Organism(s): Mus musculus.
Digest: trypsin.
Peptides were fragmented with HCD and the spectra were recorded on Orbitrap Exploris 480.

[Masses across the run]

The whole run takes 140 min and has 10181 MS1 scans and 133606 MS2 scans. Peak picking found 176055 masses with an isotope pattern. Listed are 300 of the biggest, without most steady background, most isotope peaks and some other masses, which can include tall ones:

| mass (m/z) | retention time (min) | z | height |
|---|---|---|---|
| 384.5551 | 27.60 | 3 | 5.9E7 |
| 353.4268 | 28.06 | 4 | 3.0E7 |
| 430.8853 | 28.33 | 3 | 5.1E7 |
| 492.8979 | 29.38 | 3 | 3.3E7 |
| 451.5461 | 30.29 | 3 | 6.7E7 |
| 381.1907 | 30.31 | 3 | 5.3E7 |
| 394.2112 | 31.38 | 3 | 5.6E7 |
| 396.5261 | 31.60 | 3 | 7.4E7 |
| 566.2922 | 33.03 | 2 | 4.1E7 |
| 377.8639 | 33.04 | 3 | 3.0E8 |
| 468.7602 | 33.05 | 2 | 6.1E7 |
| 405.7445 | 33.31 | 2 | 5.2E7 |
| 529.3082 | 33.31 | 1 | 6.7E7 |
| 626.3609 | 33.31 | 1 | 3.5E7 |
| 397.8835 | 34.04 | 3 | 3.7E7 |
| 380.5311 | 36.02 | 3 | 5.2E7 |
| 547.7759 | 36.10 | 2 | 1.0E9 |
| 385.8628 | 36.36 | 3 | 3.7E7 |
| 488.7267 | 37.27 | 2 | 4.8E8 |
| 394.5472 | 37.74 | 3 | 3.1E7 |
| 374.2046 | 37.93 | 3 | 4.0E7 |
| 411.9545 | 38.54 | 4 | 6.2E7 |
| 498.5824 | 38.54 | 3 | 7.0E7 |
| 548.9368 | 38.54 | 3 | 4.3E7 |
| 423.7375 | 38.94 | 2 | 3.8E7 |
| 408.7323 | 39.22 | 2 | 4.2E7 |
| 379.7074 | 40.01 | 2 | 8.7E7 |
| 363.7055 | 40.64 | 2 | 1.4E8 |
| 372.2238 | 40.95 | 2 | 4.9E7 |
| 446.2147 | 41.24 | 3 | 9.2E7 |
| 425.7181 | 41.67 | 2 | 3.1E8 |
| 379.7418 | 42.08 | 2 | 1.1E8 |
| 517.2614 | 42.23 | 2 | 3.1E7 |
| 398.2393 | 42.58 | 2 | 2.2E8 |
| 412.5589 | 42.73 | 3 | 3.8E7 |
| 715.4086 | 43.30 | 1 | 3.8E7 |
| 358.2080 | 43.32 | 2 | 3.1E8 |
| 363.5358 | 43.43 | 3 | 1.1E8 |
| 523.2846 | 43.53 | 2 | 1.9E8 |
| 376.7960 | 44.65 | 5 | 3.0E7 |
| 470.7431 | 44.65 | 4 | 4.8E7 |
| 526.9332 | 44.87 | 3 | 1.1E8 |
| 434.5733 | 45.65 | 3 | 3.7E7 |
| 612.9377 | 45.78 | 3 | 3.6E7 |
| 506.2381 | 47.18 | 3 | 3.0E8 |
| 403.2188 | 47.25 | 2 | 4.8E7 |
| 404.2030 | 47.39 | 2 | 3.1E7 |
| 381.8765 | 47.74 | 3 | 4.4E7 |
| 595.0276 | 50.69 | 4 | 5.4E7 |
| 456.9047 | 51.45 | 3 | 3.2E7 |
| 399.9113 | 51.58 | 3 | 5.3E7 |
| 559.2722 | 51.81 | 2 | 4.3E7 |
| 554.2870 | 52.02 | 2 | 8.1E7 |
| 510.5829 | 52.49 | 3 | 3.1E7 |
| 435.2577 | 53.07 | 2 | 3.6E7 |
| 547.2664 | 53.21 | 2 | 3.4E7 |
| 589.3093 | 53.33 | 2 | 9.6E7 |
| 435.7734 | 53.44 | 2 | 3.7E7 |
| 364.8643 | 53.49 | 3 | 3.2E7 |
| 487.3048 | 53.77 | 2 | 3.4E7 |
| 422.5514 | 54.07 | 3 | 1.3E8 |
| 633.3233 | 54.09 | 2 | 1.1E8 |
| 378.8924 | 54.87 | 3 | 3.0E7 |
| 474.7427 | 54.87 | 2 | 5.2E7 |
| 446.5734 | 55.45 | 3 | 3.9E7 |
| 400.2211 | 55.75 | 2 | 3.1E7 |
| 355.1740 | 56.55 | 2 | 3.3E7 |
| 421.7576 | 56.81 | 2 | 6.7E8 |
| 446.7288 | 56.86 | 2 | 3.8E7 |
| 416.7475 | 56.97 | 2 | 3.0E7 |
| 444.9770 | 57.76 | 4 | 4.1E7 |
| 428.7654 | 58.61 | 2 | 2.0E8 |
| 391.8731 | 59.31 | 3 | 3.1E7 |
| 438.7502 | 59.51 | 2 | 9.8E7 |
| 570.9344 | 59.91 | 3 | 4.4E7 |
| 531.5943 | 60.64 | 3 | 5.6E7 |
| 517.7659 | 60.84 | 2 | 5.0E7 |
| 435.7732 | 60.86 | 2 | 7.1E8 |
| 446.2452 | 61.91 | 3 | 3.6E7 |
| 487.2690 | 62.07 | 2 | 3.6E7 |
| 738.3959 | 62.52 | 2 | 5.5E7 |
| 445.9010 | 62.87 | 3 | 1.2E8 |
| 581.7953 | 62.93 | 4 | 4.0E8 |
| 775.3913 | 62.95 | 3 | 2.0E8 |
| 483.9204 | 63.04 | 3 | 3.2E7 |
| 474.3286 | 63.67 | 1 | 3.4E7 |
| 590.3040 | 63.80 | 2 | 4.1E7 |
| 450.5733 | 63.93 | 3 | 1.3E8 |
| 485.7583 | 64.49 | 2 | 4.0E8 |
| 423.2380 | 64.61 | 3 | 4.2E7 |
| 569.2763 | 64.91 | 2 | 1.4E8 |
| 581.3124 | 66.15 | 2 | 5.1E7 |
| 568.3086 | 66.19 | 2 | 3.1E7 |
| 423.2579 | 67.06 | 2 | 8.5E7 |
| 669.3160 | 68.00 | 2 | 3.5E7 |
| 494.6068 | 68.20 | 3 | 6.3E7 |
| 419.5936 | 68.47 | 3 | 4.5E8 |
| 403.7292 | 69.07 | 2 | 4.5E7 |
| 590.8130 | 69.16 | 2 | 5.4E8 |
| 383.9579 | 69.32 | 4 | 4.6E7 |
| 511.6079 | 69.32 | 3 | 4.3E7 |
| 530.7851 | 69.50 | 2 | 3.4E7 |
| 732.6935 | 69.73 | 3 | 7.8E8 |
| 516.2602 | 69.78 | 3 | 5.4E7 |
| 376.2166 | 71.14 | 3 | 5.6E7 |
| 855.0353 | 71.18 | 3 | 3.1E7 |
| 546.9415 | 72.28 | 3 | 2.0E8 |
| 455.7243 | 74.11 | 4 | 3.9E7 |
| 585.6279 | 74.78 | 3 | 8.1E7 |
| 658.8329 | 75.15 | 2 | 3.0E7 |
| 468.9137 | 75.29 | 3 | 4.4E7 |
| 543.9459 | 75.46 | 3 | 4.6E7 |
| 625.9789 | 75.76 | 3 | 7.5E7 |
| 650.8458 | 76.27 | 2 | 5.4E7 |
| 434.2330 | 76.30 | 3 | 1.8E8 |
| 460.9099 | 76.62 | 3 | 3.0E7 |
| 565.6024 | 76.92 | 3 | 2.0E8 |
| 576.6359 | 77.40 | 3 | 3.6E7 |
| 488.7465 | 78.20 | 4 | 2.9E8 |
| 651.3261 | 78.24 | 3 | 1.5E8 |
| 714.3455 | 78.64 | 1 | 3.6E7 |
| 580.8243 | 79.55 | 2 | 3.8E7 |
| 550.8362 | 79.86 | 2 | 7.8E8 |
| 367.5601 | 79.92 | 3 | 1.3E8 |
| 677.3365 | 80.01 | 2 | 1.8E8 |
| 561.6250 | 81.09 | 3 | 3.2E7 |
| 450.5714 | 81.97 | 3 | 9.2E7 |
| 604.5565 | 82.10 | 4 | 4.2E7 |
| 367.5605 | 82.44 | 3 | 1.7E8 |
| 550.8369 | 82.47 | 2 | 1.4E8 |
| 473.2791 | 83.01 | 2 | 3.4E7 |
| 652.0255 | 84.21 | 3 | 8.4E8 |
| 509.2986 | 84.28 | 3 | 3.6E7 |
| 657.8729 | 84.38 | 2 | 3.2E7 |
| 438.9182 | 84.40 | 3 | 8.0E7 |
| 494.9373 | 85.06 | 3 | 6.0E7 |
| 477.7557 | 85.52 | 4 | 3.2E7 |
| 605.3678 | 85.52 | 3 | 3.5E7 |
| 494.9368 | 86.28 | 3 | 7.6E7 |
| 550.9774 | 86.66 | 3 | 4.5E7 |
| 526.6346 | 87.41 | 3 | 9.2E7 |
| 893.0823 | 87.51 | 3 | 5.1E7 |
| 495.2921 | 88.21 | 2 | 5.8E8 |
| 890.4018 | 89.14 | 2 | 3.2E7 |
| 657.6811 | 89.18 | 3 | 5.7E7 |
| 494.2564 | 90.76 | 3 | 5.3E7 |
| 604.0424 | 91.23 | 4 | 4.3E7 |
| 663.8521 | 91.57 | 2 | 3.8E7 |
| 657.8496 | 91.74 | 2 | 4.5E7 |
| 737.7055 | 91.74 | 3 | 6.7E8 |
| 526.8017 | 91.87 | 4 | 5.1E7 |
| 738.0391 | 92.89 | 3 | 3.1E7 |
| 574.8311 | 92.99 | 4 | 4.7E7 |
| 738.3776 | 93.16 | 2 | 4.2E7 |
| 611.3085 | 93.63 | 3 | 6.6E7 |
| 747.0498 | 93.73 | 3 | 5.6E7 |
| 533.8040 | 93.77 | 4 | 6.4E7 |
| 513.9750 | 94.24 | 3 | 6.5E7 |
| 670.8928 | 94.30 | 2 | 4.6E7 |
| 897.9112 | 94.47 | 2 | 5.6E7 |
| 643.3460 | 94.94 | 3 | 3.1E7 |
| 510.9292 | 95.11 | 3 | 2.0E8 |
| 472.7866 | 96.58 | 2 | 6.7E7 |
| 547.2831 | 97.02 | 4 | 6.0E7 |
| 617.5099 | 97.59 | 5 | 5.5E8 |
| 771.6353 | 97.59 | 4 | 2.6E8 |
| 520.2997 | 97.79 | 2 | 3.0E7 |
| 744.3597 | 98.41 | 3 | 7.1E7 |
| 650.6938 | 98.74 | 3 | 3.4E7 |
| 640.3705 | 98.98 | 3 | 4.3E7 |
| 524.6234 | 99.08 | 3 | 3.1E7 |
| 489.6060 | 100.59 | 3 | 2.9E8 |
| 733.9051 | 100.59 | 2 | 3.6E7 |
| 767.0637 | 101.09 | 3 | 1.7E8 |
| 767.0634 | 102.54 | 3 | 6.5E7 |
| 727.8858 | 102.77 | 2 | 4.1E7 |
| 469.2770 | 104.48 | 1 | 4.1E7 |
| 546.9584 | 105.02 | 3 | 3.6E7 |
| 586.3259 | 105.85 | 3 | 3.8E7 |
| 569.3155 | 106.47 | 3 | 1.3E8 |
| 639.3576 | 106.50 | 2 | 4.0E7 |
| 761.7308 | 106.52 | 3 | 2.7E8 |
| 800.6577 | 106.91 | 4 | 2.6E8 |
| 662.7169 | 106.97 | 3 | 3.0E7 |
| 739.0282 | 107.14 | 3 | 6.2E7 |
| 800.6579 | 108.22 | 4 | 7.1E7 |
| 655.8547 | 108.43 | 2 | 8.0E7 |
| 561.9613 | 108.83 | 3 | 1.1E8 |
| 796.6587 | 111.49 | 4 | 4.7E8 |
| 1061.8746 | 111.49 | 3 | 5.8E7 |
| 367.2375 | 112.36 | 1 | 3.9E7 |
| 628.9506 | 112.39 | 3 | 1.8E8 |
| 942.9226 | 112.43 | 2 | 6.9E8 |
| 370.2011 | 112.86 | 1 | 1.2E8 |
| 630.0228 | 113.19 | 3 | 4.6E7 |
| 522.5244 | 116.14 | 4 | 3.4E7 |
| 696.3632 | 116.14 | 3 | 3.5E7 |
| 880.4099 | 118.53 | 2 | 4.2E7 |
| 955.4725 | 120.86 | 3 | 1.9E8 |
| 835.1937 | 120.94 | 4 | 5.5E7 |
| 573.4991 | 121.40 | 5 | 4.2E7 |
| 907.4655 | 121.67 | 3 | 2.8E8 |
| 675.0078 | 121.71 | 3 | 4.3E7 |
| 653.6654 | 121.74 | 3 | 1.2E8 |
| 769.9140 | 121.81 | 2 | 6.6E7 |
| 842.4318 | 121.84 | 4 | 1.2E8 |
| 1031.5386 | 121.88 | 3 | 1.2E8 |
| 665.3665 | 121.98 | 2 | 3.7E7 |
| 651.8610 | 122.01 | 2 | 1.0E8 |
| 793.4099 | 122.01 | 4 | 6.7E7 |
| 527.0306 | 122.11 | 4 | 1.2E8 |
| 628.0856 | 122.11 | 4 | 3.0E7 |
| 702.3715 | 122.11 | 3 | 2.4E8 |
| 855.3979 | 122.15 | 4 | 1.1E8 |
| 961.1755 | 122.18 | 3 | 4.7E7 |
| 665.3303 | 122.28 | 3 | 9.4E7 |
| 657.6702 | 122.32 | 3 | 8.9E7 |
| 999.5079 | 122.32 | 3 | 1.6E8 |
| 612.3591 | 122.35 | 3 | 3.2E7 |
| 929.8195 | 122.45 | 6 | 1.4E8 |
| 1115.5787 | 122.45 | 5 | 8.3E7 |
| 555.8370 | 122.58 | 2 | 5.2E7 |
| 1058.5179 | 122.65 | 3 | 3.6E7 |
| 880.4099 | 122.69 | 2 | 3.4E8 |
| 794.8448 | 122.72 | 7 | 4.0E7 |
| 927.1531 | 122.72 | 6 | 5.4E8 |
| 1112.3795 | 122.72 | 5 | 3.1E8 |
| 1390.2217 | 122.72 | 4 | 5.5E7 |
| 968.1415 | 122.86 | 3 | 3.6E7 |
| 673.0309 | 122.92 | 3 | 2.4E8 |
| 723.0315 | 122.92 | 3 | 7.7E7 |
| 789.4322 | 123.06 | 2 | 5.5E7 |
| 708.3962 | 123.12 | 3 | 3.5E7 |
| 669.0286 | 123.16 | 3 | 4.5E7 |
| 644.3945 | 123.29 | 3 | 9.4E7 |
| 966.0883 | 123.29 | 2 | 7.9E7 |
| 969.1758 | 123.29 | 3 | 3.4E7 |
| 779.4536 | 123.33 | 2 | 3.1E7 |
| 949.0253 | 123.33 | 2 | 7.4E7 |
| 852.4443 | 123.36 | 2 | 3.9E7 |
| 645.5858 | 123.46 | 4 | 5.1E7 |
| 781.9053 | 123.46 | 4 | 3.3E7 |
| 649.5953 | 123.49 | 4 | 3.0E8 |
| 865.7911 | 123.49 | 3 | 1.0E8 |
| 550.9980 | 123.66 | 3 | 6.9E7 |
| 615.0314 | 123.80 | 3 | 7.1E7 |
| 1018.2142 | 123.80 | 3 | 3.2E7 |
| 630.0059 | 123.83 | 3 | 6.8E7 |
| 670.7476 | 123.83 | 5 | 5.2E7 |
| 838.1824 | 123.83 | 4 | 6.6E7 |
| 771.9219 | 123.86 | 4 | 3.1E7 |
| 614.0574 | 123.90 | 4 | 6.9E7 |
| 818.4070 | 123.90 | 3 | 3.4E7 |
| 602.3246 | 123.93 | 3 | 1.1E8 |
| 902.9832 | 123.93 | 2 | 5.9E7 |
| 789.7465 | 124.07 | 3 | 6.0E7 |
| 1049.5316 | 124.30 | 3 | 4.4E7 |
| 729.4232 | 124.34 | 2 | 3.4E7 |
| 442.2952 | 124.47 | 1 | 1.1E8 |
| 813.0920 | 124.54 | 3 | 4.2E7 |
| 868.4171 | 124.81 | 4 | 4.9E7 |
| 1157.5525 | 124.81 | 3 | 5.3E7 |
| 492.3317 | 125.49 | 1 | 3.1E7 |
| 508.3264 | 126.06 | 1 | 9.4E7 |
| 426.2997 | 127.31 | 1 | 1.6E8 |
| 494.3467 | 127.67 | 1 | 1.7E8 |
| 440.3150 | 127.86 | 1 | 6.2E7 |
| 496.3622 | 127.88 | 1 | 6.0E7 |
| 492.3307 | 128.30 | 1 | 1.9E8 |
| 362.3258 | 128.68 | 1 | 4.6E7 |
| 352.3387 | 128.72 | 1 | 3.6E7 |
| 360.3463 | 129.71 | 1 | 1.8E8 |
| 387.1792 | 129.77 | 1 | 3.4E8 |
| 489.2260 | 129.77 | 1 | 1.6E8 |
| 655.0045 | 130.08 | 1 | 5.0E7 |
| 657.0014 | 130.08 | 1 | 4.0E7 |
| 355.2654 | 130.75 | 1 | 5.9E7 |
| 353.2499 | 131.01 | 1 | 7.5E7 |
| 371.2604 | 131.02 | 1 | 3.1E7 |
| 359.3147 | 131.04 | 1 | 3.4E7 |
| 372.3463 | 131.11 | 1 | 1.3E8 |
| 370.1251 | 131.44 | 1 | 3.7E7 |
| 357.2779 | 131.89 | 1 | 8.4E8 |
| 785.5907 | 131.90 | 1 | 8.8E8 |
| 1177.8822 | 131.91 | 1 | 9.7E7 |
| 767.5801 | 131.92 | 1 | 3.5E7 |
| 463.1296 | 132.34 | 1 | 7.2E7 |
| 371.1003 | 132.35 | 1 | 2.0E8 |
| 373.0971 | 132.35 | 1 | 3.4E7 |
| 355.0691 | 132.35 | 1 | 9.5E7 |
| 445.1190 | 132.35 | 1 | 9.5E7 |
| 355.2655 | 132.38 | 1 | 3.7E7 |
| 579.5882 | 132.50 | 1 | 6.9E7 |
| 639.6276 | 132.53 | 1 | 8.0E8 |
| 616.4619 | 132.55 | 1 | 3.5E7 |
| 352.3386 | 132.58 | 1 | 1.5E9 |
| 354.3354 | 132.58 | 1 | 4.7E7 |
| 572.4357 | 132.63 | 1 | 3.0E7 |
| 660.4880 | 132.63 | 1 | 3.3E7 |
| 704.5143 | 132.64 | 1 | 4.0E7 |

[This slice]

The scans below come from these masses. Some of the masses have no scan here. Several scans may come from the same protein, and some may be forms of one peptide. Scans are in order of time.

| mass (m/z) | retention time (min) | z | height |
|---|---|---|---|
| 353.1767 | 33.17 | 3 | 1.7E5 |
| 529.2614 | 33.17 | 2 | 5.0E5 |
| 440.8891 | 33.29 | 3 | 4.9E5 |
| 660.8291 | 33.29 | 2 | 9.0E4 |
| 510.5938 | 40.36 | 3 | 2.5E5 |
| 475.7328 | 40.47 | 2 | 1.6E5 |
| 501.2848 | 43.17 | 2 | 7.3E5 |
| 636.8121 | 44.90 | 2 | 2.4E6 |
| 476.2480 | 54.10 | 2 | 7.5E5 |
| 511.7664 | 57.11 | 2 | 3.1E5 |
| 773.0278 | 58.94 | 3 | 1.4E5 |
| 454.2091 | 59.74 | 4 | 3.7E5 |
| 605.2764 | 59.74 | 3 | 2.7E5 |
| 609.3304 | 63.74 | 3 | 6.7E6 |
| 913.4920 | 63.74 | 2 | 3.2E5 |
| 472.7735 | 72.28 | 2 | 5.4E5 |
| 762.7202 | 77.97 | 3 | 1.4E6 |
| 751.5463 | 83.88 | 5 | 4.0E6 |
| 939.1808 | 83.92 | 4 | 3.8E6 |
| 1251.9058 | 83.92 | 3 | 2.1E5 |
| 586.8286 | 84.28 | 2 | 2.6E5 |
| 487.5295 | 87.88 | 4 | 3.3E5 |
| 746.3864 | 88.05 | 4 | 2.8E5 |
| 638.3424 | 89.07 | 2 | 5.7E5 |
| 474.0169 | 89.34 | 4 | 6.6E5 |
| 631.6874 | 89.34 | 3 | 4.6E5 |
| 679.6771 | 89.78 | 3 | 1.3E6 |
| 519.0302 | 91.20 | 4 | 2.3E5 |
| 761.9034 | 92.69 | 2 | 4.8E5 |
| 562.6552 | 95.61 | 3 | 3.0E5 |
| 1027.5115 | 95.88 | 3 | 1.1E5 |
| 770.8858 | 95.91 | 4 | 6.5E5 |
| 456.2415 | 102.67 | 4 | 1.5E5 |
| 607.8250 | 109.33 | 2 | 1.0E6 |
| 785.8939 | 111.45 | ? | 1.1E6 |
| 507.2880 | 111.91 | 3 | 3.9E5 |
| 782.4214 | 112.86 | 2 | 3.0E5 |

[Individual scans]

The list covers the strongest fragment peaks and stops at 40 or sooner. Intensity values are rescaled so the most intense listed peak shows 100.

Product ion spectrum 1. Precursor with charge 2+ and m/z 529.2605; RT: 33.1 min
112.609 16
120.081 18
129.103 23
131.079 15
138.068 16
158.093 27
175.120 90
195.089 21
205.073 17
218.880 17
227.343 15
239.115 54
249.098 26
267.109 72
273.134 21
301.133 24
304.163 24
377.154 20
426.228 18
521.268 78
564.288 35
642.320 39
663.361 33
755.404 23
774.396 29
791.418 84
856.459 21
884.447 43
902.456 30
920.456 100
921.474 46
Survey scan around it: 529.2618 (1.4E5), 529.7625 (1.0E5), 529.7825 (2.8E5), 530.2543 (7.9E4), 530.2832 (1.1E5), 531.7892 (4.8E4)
Sequence: HEQVGNFAR [99%]
Protein: Elongin-A (Eloa, Q8CB77)
Ion assignments: immonium F = 120.081; y1-NH3 = 158.093; y1 = 175.120; a2 = 239.115; b2-H2O = 249.098; b2 = 267.109; b3-H2O = 377.154; y5 = 564.288; y6 = 663.361; y7-NH3 = 774.396; y7 = 791.418; y8-H2O = 902.456; y8 = 920.456

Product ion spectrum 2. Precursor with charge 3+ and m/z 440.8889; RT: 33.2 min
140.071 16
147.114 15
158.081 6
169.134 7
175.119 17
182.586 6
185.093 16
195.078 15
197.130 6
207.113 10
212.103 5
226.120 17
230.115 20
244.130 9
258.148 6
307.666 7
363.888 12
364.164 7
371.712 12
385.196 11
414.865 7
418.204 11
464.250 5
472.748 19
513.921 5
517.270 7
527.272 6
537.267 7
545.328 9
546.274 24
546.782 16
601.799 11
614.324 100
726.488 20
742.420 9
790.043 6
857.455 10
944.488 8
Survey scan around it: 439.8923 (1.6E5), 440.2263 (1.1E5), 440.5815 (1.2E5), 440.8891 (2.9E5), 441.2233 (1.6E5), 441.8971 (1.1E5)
Sequence: TQFSDKPVQDR [99%]
Protein: Chitinase domain-containing protein 1 (Chid1, Q922Q9)
Ion assignments: internal PV-CO = 169.134; y1 = 175.119; internal PV = 197.130; b2-H2O = 212.103; b2 = 230.115; internal DK = 244.130; y5++ = 307.666; y6++ = 371.712; y3 = 418.204; y8++ = 472.748; y4 = 517.270; y9-H2O++ = 537.267; y9++ = 546.274; y10-NH3++ = 601.799; y5 = 614.324; y6 = 742.420; y7 = 857.455; y8 = 944.488

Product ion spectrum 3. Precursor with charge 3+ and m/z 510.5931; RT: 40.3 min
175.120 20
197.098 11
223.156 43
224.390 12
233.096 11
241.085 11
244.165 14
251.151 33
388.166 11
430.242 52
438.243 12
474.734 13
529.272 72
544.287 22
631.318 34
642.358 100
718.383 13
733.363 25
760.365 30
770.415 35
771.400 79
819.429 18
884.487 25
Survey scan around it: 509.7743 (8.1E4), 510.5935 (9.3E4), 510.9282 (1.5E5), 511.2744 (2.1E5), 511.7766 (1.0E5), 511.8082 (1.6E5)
Sequence: TRGVDLQESNPASR [99%]
Protein: Ras-related protein Rab-5C (Rab5c, P35278)
Ion assignments: y1 = 175.120; y4 = 430.242; b5 = 529.272; y5 = 544.287; y6 = 631.318; b6 = 642.358; y7 = 760.365; b7 = 770.415

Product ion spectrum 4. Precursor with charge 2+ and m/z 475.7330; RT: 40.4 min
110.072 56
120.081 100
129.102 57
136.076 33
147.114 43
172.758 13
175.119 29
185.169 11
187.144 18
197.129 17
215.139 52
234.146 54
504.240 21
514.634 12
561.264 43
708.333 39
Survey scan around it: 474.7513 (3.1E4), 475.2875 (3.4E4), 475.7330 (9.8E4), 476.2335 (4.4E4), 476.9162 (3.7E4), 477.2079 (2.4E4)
Sequence: EIFGGNADK [95%]
Protein: Myoferlin (Myof, Q69ZN7)
Ion assignments: immonium F = 120.081; y1-H2O = 129.102; y1 = 147.114; a2 = 215.139; b5 = 504.240; y6 = 561.264; y7 = 708.333

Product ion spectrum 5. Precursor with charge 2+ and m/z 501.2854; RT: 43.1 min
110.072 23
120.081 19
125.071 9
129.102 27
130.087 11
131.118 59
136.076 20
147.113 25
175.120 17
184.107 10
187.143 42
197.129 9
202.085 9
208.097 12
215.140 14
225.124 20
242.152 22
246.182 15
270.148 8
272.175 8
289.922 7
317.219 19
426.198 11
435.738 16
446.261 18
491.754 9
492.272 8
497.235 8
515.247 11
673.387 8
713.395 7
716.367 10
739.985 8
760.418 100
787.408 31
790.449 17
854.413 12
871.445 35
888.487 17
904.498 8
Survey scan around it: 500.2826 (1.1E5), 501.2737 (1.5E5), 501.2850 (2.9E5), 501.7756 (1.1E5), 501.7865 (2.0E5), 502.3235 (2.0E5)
Sequence: LQSNIEAVK [99%]
Protein: Myoferlin (Myof, Q69ZN7)
Ion assignments: y1-H2O = 129.102; y1-NH3 = 130.087; y1 = 147.113; b2-NH3 = 225.124; b2 = 242.152; y2 = 246.182; y3 = 317.219; b4-NH3 = 426.198; y8-H2O++ = 435.738; y4 = 446.261; prec-H2O++ = 492.272; y6 = 673.387; y7 = 760.418; y8-NH3 = 871.445; y8 = 888.487

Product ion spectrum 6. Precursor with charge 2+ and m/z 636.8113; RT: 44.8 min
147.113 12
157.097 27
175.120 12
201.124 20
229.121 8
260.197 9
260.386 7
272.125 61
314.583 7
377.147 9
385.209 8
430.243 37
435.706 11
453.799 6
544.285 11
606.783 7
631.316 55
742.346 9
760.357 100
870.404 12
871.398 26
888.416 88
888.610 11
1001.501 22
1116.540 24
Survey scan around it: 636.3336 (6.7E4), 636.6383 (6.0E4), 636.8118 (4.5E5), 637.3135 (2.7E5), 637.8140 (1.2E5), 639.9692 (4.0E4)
Relative to scan 3, the neutral mass is about 257.15 Da lighter. Recurring here: that scan's y1, y4, y5, y6 and y7. Moved by the same mass: that scan's b5 to 272.125 (b3 here), b6 to 385.209 (b4 here).
Sequence: GVDLQESNPASR [99%]
Protein: Ras-related protein Rab-5C (Rab5c, P35278)
Ion assignments: b2 = 157.097; y1 = 175.120; internal DL-CO = 201.124; internal DL = 229.121; b3 = 272.125; b4 = 385.209; y4 = 430.243; y8-H2O++ = 435.706; y5 = 544.285; y6 = 631.316; y7-H2O = 742.346; y7 = 760.357; y8-H2O = 870.404; y8-NH3 = 871.398; y8 = 888.416; y9 = 1001.501; y10 = 1116.540

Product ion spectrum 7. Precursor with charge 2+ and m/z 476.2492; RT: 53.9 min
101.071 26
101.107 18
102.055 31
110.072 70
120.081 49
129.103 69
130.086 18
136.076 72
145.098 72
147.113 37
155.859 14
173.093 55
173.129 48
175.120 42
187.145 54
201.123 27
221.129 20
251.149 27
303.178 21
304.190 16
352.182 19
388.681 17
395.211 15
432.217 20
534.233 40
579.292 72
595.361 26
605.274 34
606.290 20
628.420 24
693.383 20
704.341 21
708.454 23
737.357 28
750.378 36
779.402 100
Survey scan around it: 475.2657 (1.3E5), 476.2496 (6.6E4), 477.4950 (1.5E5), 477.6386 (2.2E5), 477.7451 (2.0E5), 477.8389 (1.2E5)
Sequence: TASLFEQR [99%]
Protein: Myoferlin (Myof, Q69ZN7)
Ion assignments: immonium Q = 101.071; immonium E = 102.055; immonium F = 120.081; a2 = 145.098; b2 = 173.093; y1 = 175.120; y2 = 303.178; y3 = 432.217; y4 = 579.292; y6 = 779.402

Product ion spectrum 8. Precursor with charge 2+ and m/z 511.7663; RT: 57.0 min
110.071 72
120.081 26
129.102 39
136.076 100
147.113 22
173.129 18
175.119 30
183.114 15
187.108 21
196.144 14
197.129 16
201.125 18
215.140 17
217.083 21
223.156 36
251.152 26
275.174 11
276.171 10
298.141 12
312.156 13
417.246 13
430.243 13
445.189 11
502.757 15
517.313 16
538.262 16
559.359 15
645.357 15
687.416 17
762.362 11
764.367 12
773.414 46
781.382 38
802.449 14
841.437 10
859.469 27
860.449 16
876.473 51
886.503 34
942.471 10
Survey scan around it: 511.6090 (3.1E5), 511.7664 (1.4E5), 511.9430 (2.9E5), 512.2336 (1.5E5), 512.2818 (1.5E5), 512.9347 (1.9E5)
Sequence: QIGSVDTFR [55%]
Protein: Sialidase-1 (Neu1, O35657), if the peptide is right
Ion assignments: immonium F = 120.081; y1 = 175.119; prec-H2O++ = 502.757; y4 = 538.262; y7-NH3 = 764.367; y7 = 781.382; y8-H2O = 876.473
Probably co-isolated: HLQIDIER [z=2] - b2 = 251.152; y3 = 417.246; y5 = 645.357; y6 = 773.414; y7 = 886.503

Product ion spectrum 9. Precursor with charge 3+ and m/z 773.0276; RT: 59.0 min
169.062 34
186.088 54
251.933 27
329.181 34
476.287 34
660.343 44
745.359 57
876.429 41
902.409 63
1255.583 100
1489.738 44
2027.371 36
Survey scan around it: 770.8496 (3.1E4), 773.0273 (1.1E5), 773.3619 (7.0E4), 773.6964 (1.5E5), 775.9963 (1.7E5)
Sequence: GQTQVAENPHSEYGLTDSVER [90%]
Protein: Protein dpy-30 homolog (Dpy30, Q99LT0)
Ion assignments: b2-NH3 = 169.062; b2 = 186.088; internal TQV = 329.181; y13++ = 745.359; y8 = 876.429; y16++ = 902.409; y11 = 1255.583

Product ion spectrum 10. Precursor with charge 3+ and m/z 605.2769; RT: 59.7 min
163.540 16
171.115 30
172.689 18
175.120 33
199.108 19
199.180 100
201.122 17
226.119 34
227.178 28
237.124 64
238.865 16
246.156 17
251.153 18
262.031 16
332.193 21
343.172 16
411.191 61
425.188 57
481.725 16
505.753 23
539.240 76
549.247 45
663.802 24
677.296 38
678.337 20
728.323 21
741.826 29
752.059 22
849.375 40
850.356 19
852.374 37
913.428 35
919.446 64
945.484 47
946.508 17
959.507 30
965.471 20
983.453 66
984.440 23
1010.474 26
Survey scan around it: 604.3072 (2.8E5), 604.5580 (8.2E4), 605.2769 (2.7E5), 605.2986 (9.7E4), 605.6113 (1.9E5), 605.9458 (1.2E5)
Sequence: YGGRDYHLDEFEANK [90%]
Protein: Myoferlin (Myof, Q69ZN7)
Ion assignments: y3 = 332.193; b7++ = 425.188; b8++ = 481.725; b9++ = 539.240; b5 = 549.247; b11++ = 677.296; b12++ = 741.826; b7 = 849.375; y7 = 852.374; y8 = 965.471

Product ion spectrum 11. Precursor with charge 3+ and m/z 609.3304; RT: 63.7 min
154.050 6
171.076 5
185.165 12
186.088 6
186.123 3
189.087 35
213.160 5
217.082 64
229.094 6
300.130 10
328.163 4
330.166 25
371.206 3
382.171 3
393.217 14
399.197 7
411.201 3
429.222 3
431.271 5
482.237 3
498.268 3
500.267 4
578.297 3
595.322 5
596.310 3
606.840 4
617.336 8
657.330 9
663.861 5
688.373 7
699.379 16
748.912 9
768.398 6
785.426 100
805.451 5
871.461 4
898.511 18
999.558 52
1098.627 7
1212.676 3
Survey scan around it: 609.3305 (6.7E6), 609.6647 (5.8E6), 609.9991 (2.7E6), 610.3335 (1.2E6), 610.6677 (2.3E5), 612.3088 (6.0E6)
Sequence: SELVANNVTLPAGEQRK [99%]
Protein: Lamina-associated polypeptide 2, isoforms beta/delta/epsilon/gamma (Tmpo, Q61029)
Ion assignments: internal LV-CO = 185.165; internal AN = 186.088; a2 = 189.087; internal LV = 213.160; b2 = 217.082; internal NN = 229.094; internal ANN = 300.130; internal NNV = 328.163; b3 = 330.166; y7++ = 393.217; internal VANN = 399.197; y3 = 431.271; b5 = 500.267; b6-H2O = 596.310; y11++ = 606.840; y5 = 617.336; y12++ = 663.861; y6 = 688.373; y13++ = 699.379; y14++ = 748.912; y7-NH3 = 768.398; y7 = 785.426; y15++ = 805.451; y8 = 898.511; y9 = 999.558; y10 = 1098.627; y11 = 1212.676

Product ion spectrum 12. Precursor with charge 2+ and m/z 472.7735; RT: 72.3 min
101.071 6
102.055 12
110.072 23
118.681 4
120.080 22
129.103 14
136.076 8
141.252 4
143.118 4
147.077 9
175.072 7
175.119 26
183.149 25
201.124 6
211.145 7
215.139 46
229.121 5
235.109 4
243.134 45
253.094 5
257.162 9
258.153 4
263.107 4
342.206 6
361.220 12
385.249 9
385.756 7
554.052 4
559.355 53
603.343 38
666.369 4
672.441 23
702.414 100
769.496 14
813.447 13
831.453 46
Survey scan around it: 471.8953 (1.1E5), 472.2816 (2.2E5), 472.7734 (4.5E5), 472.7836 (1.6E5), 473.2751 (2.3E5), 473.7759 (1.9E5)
Sequence: IEVELSVR [99%]
Protein: a variant or close relative of Aldehyde dehydrogenase family 16 member A1 (Aldh16a1, Q571I9)
Ion assignments: immonium E = 102.055; y1 = 175.119; internal LS = 201.124; a2 = 215.139; b2 = 243.134; y2-NH3 = 257.162; b3 = 342.206; y3 = 361.220; y5 = 603.343; y6 = 702.414; y7-H2O = 813.447; y7 = 831.453

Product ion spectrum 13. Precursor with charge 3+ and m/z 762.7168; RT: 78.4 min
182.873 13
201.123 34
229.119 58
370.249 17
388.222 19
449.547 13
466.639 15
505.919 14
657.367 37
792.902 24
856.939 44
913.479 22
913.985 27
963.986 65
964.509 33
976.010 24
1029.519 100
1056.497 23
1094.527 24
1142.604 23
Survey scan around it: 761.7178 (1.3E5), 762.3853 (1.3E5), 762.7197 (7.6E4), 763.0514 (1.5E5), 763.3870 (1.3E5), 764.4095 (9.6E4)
Sequence: VEMTLEVLNEREADERPAGK [90%]
Protein: Myoferlin (Myof, Q69ZN7)
Ion assignments: a2 = 201.123; b2 = 229.119; y6 = 657.367; y15++ = 856.939; y16++ = 913.479; y16++ isotope = 913.985; y17++ = 963.986; b9 = 1029.519

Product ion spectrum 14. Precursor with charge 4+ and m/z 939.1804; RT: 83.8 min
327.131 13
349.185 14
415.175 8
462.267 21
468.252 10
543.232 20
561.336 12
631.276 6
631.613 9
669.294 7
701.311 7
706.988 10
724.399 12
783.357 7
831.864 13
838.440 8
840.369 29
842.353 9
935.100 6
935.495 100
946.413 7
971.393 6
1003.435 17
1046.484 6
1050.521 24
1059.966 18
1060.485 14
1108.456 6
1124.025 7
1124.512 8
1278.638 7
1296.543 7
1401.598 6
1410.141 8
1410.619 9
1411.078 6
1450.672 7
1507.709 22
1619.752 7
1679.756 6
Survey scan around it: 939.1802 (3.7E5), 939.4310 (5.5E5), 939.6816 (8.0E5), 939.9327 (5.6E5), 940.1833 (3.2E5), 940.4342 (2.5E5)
Sequence: HGGYQPSDEHKTDLNPDNLQGGDDLDPNYVLSSR [99%]
Protein: Creatine kinase B-type (Ckb, Q04447)
Ion assignments: internal NPD = 327.131; y3 = 349.185; b4 = 415.175; y4 = 462.267; y8++ = 468.252; b5 = 543.232; y5 = 561.336; b17+++ = 631.276; b17+++ isotope = 631.613; b12++ = 669.294; b19+++ = 706.988; y6 = 724.399; b14++ = 783.357; b15-NH3++ = 831.864; y7 = 838.440; b15++ = 840.369; b8 = 842.353; y8 = 935.495; b17++ = 946.413; b9 = 971.393; b18++ = 1003.435; y9 = 1050.521; b19++ = 1059.966; b10 = 1108.456; b20++ = 1124.025; y11 = 1278.638; b26-NH3++ = 1401.598; y13 = 1450.672; y14 = 1507.709; b15 = 1679.756

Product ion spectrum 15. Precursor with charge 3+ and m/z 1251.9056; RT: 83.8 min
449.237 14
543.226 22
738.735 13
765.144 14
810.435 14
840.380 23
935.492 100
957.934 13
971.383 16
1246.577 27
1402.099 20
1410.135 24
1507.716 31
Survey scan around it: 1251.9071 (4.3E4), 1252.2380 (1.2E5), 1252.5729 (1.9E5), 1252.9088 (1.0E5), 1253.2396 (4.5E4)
Same neutral mass as scan 14, at another charge and at about the same time. Shared peaks include scan 14's b5, b9, b15++, y8 and y14.
Sequence: HGGYQPSDEHKTDLNPDNLQGGDDLDPNYVLSSR [60%]
Protein: Creatine kinase B-type (Ckb, Q04447), if the peptide is right
Ion assignments: b5 = 543.226; b15++ = 840.380; y8 = 935.492; b9 = 971.383; b26++ = 1410.135; y14 = 1507.716

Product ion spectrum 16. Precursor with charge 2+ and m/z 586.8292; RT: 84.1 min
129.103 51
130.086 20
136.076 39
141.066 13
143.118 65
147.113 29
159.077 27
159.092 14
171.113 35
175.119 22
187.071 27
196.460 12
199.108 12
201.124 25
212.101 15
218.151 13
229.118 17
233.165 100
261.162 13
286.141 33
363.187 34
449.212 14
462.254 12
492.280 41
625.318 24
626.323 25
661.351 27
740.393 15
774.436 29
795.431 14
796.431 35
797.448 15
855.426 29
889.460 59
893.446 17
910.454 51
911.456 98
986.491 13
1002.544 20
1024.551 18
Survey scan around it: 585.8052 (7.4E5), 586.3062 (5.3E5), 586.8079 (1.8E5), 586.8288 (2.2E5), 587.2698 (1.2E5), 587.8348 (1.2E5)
Sequence: GILDIQSVEAK [99%]
Protein: Small VCP/p97-interacting protein (Svip, Q3UZP4)
Ion assignments: y1-H2O = 129.103; y1-NH3 = 130.086; a2 = 143.118; y1 = 147.113; b2 = 171.113; y2-NH3 = 201.124; y2 = 218.151; y6 = 661.351; y7 = 774.436; y8 = 889.460; y9 = 1002.544

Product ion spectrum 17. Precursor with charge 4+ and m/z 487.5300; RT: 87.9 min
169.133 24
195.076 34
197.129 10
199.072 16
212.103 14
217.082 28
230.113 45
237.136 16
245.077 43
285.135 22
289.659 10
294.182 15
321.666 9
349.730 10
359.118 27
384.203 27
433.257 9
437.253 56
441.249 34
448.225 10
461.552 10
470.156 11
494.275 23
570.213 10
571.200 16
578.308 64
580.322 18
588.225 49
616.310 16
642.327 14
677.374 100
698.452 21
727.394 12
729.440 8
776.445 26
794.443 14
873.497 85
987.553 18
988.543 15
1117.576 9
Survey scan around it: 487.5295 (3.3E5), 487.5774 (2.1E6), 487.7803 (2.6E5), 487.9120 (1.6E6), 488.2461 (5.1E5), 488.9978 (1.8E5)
Sequence: FGKPDPIVSVIFKDEKK [60%]
Protein: Myoferlin (Myof, Q69ZN7), if the peptide is right
Ion assignments: b6++ = 321.666; b6 = 642.327; y6-H2O = 776.445; y6 = 794.443

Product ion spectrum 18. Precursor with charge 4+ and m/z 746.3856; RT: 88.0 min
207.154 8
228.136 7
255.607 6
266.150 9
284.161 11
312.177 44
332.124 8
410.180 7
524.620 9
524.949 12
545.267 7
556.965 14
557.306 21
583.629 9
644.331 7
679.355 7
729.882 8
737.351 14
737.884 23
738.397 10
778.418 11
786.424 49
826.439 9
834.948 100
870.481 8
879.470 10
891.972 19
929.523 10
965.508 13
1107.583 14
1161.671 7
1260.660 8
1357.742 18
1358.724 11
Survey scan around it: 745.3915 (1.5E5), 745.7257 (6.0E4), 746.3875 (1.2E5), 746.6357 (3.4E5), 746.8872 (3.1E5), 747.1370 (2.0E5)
Sequence: LNEQEGVPSVFNPPPARPLQVNTADHR [90%]
Protein: FAS-associated factor 2 (Faf2, Q3TDN2)
Ion assignments: b2 = 228.136; internal PPA = 266.150; internal VPS = 284.161; y2 = 312.177; y3-NH3 = 410.180; y14+++ = 524.620; y15+++ = 556.965; y13++ = 737.884; y20+++ = 738.397; y14++ = 786.424; y15-NH3++ = 826.439; y15++ = 834.948; y16++ = 891.972; b18++ = 965.508

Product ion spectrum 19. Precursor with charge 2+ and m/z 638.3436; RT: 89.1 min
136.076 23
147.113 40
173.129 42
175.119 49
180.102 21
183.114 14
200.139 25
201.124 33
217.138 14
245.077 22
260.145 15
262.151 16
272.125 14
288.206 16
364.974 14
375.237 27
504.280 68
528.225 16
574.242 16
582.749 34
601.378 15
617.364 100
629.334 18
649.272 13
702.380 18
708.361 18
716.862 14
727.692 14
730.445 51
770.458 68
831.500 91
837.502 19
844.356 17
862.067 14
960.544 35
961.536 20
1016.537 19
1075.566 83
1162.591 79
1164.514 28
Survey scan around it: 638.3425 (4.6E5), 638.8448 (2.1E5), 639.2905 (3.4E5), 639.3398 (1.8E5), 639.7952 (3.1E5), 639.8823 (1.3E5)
Sequence: LSDETLLEISR [99%]
Protein: Hexokinase-2 (Hk2, O08528)
Ion assignments: a2 = 173.129; y1 = 175.119; b2-H2O = 183.114; b2 = 201.124; internal DE = 245.077; y2 = 262.151; y3 = 375.237; y4 = 504.280; b5-H2O = 528.225; y5 = 617.364; prec-H2O++ = 629.334; y6 = 730.445; y7 = 831.500; y8 = 960.544; y9 = 1075.566; y10 = 1162.591

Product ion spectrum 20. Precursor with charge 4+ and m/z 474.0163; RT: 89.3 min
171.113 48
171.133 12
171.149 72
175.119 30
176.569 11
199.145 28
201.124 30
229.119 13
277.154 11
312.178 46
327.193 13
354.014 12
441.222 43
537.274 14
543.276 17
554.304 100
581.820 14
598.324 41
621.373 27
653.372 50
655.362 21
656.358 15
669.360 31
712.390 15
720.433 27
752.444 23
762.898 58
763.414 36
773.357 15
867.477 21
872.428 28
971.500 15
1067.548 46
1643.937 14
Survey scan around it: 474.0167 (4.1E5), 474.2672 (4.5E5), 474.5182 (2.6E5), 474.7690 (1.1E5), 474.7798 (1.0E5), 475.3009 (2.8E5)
Sequence: GLVVTDIKAEDVVLEHR [99%]
Protein: Chitinase domain-containing protein 1 (Chid1, Q922Q9)
Ion assignments: b2 = 171.113; internal VV-CO = 171.149; y1 = 175.119; internal VV = 199.145; internal VT = 201.124; internal DI = 229.119; y2 = 312.178; y5++ = 327.193; y3 = 441.222; y4-NH3 = 537.274; y4 = 554.304; y10++ = 598.324; y5 = 653.372; y12++ = 712.390; y6 = 752.444; y13++ = 762.898; y7 = 867.477; y9 = 1067.548

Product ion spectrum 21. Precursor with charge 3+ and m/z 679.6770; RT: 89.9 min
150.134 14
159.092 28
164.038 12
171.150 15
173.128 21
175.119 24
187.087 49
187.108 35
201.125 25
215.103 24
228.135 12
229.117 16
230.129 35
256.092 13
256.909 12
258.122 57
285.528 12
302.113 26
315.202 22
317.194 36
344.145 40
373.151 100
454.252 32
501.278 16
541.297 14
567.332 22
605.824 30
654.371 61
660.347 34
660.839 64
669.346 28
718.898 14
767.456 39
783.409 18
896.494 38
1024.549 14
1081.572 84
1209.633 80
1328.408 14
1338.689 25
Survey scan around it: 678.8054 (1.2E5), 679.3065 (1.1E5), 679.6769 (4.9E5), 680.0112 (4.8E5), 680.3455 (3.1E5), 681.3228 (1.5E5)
Sequence: AWDVEVQGAGQELSLHAAR [99%]
Protein: Aldehyde dehydrogenase family 16 member A1 (Aldh16a1, Q571I9)
Ion assignments: immonium W = 159.092; internal LS-CO = 173.128; y1 = 175.119; internal DV-CO = 187.108; internal LS = 201.125; internal DV = 215.103; internal VQ = 228.135; internal VE = 229.117; a2 = 230.129; b2 = 258.122; internal WD = 302.113; y3 = 317.194; internal DVE = 344.145; b3 = 373.151; y4 = 454.252; y10++ = 541.297; y5 = 567.332; y6 = 654.371; y13-H2O++ = 660.347; y13-NH3++ = 660.839; y13++ = 669.346; y7 = 767.456; y15++ = 783.409; y8 = 896.494; y9 = 1024.549; y10 = 1081.572; y12 = 1209.633

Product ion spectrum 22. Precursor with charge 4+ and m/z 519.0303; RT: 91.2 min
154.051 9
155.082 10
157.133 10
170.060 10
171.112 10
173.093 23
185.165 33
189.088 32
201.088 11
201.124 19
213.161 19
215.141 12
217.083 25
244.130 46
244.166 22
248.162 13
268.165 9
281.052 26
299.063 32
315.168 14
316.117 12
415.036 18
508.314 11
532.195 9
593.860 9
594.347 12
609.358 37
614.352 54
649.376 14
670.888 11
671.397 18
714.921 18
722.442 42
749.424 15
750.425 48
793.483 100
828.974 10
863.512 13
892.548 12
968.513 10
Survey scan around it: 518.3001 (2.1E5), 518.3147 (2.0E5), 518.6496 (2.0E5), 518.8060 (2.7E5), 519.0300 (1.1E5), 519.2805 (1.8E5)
Sequence: SEAEDILETEKTKLELPK [90%]
Protein: Plasminogen receptor (KT) (Plgrkt, Q9D3P8)
Ion assignments: a2 = 189.088; b2 = 217.083; y2 = 244.166; b5 = 532.195; y10++ = 593.860; y11-H2O++ = 649.376; y12++ = 714.921; y14++ = 828.974
Probably co-isolated: SGVAITFLTK [z=2] - b3 = 244.130; y2 = 248.162; b4 = 315.168; y4 = 508.314; y6 = 722.442; y7 = 793.483; y8 = 892.548

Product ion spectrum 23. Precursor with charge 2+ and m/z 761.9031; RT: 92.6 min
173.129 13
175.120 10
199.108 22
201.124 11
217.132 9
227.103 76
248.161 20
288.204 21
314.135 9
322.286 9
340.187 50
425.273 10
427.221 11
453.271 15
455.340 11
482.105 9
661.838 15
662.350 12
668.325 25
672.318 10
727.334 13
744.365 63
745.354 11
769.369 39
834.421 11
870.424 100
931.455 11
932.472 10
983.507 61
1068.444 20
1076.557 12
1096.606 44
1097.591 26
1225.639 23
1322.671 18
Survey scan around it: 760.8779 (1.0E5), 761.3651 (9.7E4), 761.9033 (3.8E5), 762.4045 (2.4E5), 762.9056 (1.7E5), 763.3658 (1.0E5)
Sequence: LSPELLTTGSFETK [99%]
Protein: Hexokinase-2 (Hk2, O08528)
Ion assignments: a2 = 173.129; internal PE-CO = 199.108; b2 = 201.124; internal PE = 227.103; y2 = 248.161; internal SPE = 314.135; internal PEL = 340.187; b4 = 427.221; internal PELL = 453.271; y12++ = 661.838; y6 = 668.325; y7 = 769.369; y8 = 870.424; y9 = 983.507; y10 = 1096.606; y11 = 1225.639; y12 = 1322.671

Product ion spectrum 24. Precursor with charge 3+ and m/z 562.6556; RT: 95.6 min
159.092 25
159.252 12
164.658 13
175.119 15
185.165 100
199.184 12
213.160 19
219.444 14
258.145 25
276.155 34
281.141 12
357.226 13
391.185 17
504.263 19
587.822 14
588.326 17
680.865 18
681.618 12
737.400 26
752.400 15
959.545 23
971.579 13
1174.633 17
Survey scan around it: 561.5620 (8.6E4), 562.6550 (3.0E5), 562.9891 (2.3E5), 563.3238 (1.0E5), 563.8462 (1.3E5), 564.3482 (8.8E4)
Sequence: VIIWNTKDVILDEK [99%]
Protein: Myoferlin (Myof, Q69ZN7)
Ion assignments: immonium W = 159.092; a2 = 185.165; b2 = 213.160; y2-H2O = 258.145; y2 = 276.155; y3 = 391.185; y4 = 504.263; y10++ = 587.822; y10++ isotope = 588.326; y11++ = 680.865; y12++ = 737.400; y8 = 959.545; y10 = 1174.633

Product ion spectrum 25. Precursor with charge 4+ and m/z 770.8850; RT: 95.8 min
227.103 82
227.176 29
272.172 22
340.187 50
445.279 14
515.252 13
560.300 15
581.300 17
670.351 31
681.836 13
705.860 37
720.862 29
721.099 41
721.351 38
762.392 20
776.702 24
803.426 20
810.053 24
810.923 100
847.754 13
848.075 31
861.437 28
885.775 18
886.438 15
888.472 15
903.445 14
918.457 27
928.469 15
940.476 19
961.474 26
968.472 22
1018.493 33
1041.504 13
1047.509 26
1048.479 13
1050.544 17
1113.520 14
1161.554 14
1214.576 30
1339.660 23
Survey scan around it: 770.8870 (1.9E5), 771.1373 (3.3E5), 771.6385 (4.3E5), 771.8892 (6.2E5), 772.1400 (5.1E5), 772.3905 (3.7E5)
Sequence: LSPELLTTGSFETKDVSDIEDDKDGIQK [90%]
Protein: Hexokinase-2 (Hk2, O08528)
Ion assignments: internal PEL = 340.187; y4 = 445.279; y9-H2O++ = 515.252; y5 = 560.300; y12++ = 681.836; y26++++ = 720.862; y7 = 803.426; y22+++ = 810.053; y23+++ = 847.754; b17++ = 903.445; y8 = 918.457; y25+++ = 928.469; y18++ = 1041.504; y9 = 1047.509; y20++ = 1113.520; y22++ = 1214.576

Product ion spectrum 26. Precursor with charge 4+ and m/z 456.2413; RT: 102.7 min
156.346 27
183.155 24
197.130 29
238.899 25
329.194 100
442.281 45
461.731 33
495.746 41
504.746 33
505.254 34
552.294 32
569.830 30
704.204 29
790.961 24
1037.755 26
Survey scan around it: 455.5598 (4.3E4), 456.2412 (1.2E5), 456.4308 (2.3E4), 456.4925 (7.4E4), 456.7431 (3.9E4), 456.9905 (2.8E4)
Sequence: SLHDFALHSLMQIGPR [60%]
Protein: HEAT repeat-containing protein 5A (Heatr5a, Q5PRF0), if the peptide is right
Ion assignments: y3 = 329.194; y4 = 442.281; b9-H2O++ = 495.746; b9++ = 504.746; b10-H2O++ = 552.294

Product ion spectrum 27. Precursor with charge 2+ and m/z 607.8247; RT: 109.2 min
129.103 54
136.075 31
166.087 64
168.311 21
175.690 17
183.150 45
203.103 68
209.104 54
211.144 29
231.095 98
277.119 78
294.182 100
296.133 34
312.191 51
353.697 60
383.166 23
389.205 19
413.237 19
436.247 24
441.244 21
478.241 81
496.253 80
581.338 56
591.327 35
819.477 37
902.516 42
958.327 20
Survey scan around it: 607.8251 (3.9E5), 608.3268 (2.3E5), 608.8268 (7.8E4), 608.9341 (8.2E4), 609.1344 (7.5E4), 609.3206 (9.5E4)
Sequence: HASSILPITEF [99%]
Protein: Lamina-associated polypeptide 2, isoforms beta/delta/epsilon/gamma (Tmpo, Q61029)
Ion assignments: y1 = 166.087; internal LP-CO = 183.150; b2 = 209.104; internal LP = 211.144; y2-H2O = 277.119; internal PIT-H2O = 294.182; b3 = 296.133; internal PIT = 312.191; b7++ = 353.697; b4 = 383.166; b5-H2O = 478.241; b5 = 496.253; b6-H2O = 591.327; b8 = 819.477; b9-H2O = 902.516

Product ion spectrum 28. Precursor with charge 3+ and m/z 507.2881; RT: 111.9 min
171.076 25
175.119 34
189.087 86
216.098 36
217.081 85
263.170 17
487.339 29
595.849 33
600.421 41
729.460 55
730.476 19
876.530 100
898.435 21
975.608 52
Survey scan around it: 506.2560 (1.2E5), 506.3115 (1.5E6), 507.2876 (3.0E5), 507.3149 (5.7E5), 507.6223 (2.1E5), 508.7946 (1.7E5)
Sequence: SEISQVFEIALKR [99%]
Protein: Double-stranded RNA-binding protein Staufen homolog 1 (Stau1, Q9Z108)
Ion assignments: y1 = 175.119; a2 = 189.087; internal SQ = 216.098; b2 = 217.081; y4 = 487.339; y10++ = 595.849; y5 = 600.421; y6 = 729.460; y7 = 876.530; y8 = 975.608

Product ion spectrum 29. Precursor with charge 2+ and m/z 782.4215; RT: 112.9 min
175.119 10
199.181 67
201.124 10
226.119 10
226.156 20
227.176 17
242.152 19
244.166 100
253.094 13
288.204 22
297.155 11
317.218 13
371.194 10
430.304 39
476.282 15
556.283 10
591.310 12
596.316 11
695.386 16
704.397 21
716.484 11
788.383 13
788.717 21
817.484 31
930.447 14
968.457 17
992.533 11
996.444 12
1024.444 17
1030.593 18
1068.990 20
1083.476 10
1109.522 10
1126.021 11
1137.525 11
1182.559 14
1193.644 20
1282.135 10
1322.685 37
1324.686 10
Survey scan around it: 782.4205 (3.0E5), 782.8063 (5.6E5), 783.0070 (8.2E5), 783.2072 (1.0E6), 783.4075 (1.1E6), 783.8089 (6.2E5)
Sequence: IQEYNVLLDTLSR [99%]
Protein: Alpha-2-macroglobulin receptor-associated protein (Lrpap1, P55302)
Ion assignments: y1 = 175.119; b2 = 242.152; b3 = 371.194; y4 = 476.282; y5 = 591.310; y6 = 704.397; y7 = 817.484; y9 = 1030.593; y10 = 1193.644; y11 = 1322.685

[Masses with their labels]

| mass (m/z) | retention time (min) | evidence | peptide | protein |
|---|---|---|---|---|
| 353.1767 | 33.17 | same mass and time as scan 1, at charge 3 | HEQVGNFAR | Eloa |
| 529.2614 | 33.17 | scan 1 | HEQVGNFAR | Eloa |
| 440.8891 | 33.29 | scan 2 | TQFSDKPVQDR | Chid1 |
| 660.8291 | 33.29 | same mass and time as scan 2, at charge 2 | TQFSDKPVQDR | Chid1 |
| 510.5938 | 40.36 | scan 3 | TRGVDLQESNPASR | Rab5c |
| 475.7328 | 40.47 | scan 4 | EIFGGNADK | Myof |
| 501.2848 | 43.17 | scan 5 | LQSNIEAVK | Myof |
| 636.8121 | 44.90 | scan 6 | GVDLQESNPASR | Rab5c |
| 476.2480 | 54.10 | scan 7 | TASLFEQR | Myof |
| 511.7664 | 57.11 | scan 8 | QIGSVDTFR (uncertain) | Neu1, if the peptide is right |
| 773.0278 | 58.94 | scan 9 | GQTQVAENPHSEYGLTDSVER | Dpy30 |
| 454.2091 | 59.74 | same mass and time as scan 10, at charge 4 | YGGRDYHLDEFEANK | Myof |
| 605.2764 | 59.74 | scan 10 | YGGRDYHLDEFEANK | Myof |
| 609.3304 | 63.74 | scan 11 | SELVANNVTLPAGEQRK | Tmpo |
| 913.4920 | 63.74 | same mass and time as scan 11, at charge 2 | SELVANNVTLPAGEQRK | Tmpo |
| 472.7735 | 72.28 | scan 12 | IEVELSVR | a variant or close relative of Aldh16a1 |
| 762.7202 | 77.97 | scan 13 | VEMTLEVLNEREADERPAGK | Myof |
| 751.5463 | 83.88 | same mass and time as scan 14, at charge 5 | HGGYQPSDEHKTDLNPDNLQGGDDLDPNYVLSSR | Ckb |
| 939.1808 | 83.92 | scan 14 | HGGYQPSDEHKTDLNPDNLQGGDDLDPNYVLSSR | Ckb |
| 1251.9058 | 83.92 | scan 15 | HGGYQPSDEHKTDLNPDNLQGGDDLDPNYVLSSR (uncertain) | Ckb, if the peptide is right |
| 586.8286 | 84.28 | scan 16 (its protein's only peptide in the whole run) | GILDIQSVEAK | Svip (rests on one peptide) |
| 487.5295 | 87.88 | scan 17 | FGKPDPIVSVIFKDEKK (uncertain) | Myof, if the peptide is right |
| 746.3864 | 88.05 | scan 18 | LNEQEGVPSVFNPPPARPLQVNTADHR | Faf2 |
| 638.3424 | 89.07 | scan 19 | LSDETLLEISR | Hk2 |
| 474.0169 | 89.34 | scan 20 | GLVVTDIKAEDVVLEHR | Chid1 |
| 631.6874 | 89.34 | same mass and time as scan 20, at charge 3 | GLVVTDIKAEDVVLEHR | Chid1 |
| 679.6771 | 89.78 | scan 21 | AWDVEVQGAGQELSLHAAR | Aldh16a1 |
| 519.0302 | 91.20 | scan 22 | SEAEDILETEKTKLELPK | Plgrkt |
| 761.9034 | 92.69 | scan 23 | LSPELLTTGSFETK | Hk2 |
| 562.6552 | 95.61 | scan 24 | VIIWNTKDVILDEK | Myof |
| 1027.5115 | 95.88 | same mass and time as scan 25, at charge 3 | LSPELLTTGSFETKDVSDIEDDKDGIQK | Hk2 |
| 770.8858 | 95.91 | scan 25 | LSPELLTTGSFETKDVSDIEDDKDGIQK | Hk2 |
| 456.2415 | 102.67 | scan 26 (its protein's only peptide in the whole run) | SLHDFALHSLMQIGPR (uncertain) | Heatr5a, if the peptide is right (rests on one peptide) |
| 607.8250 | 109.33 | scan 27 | HASSILPITEF | Tmpo |
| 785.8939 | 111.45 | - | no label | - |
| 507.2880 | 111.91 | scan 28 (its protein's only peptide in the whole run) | SEISQVFEIALKR | Stau1 (rests on one peptide) |
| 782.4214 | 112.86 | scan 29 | IQEYNVLLDTLSR | Lrpap1 |

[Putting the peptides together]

- Scans 2 and 20: 2 peptides of Chitinase domain-containing protein 1 (Chid1, Q922Q9). These scans cover residues 38-65 of its 393 residues.
- Scans 3 and 6: 2 peptides of Ras-related protein Rab-5C (Rab5c, P35278). These scans cover residues 197-210 of its 216 residues.
- Scans 4, 5, 7, 10, 13 and 24: 6 peptides of Myoferlin (Myof, Q69ZN7). These scans cover residues 383-391, 654-662, 1687-1701, 1779-1792, 1924-1931 and 1953-1972 of its 2048 residues. Scan 17 may belong here too.
- Scans 11 and 27: 2 peptides of Lamina-associated polypeptide 2, isoforms beta/delta/epsilon/gamma (Tmpo, Q61029). These scans cover residues 18-34 and 303-313 of its 452 residues.
- Scans 12 and 21: 2 peptides of Aldehyde dehydrogenase family 16 member A1 (Aldh16a1, Q571I9) or of its close relatives.
- Scans 19, 23 and 25: 3 peptides of Hexokinase-2 (Hk2, O08528). These scans cover residues 31-41 and 324-351 of its 917 residues.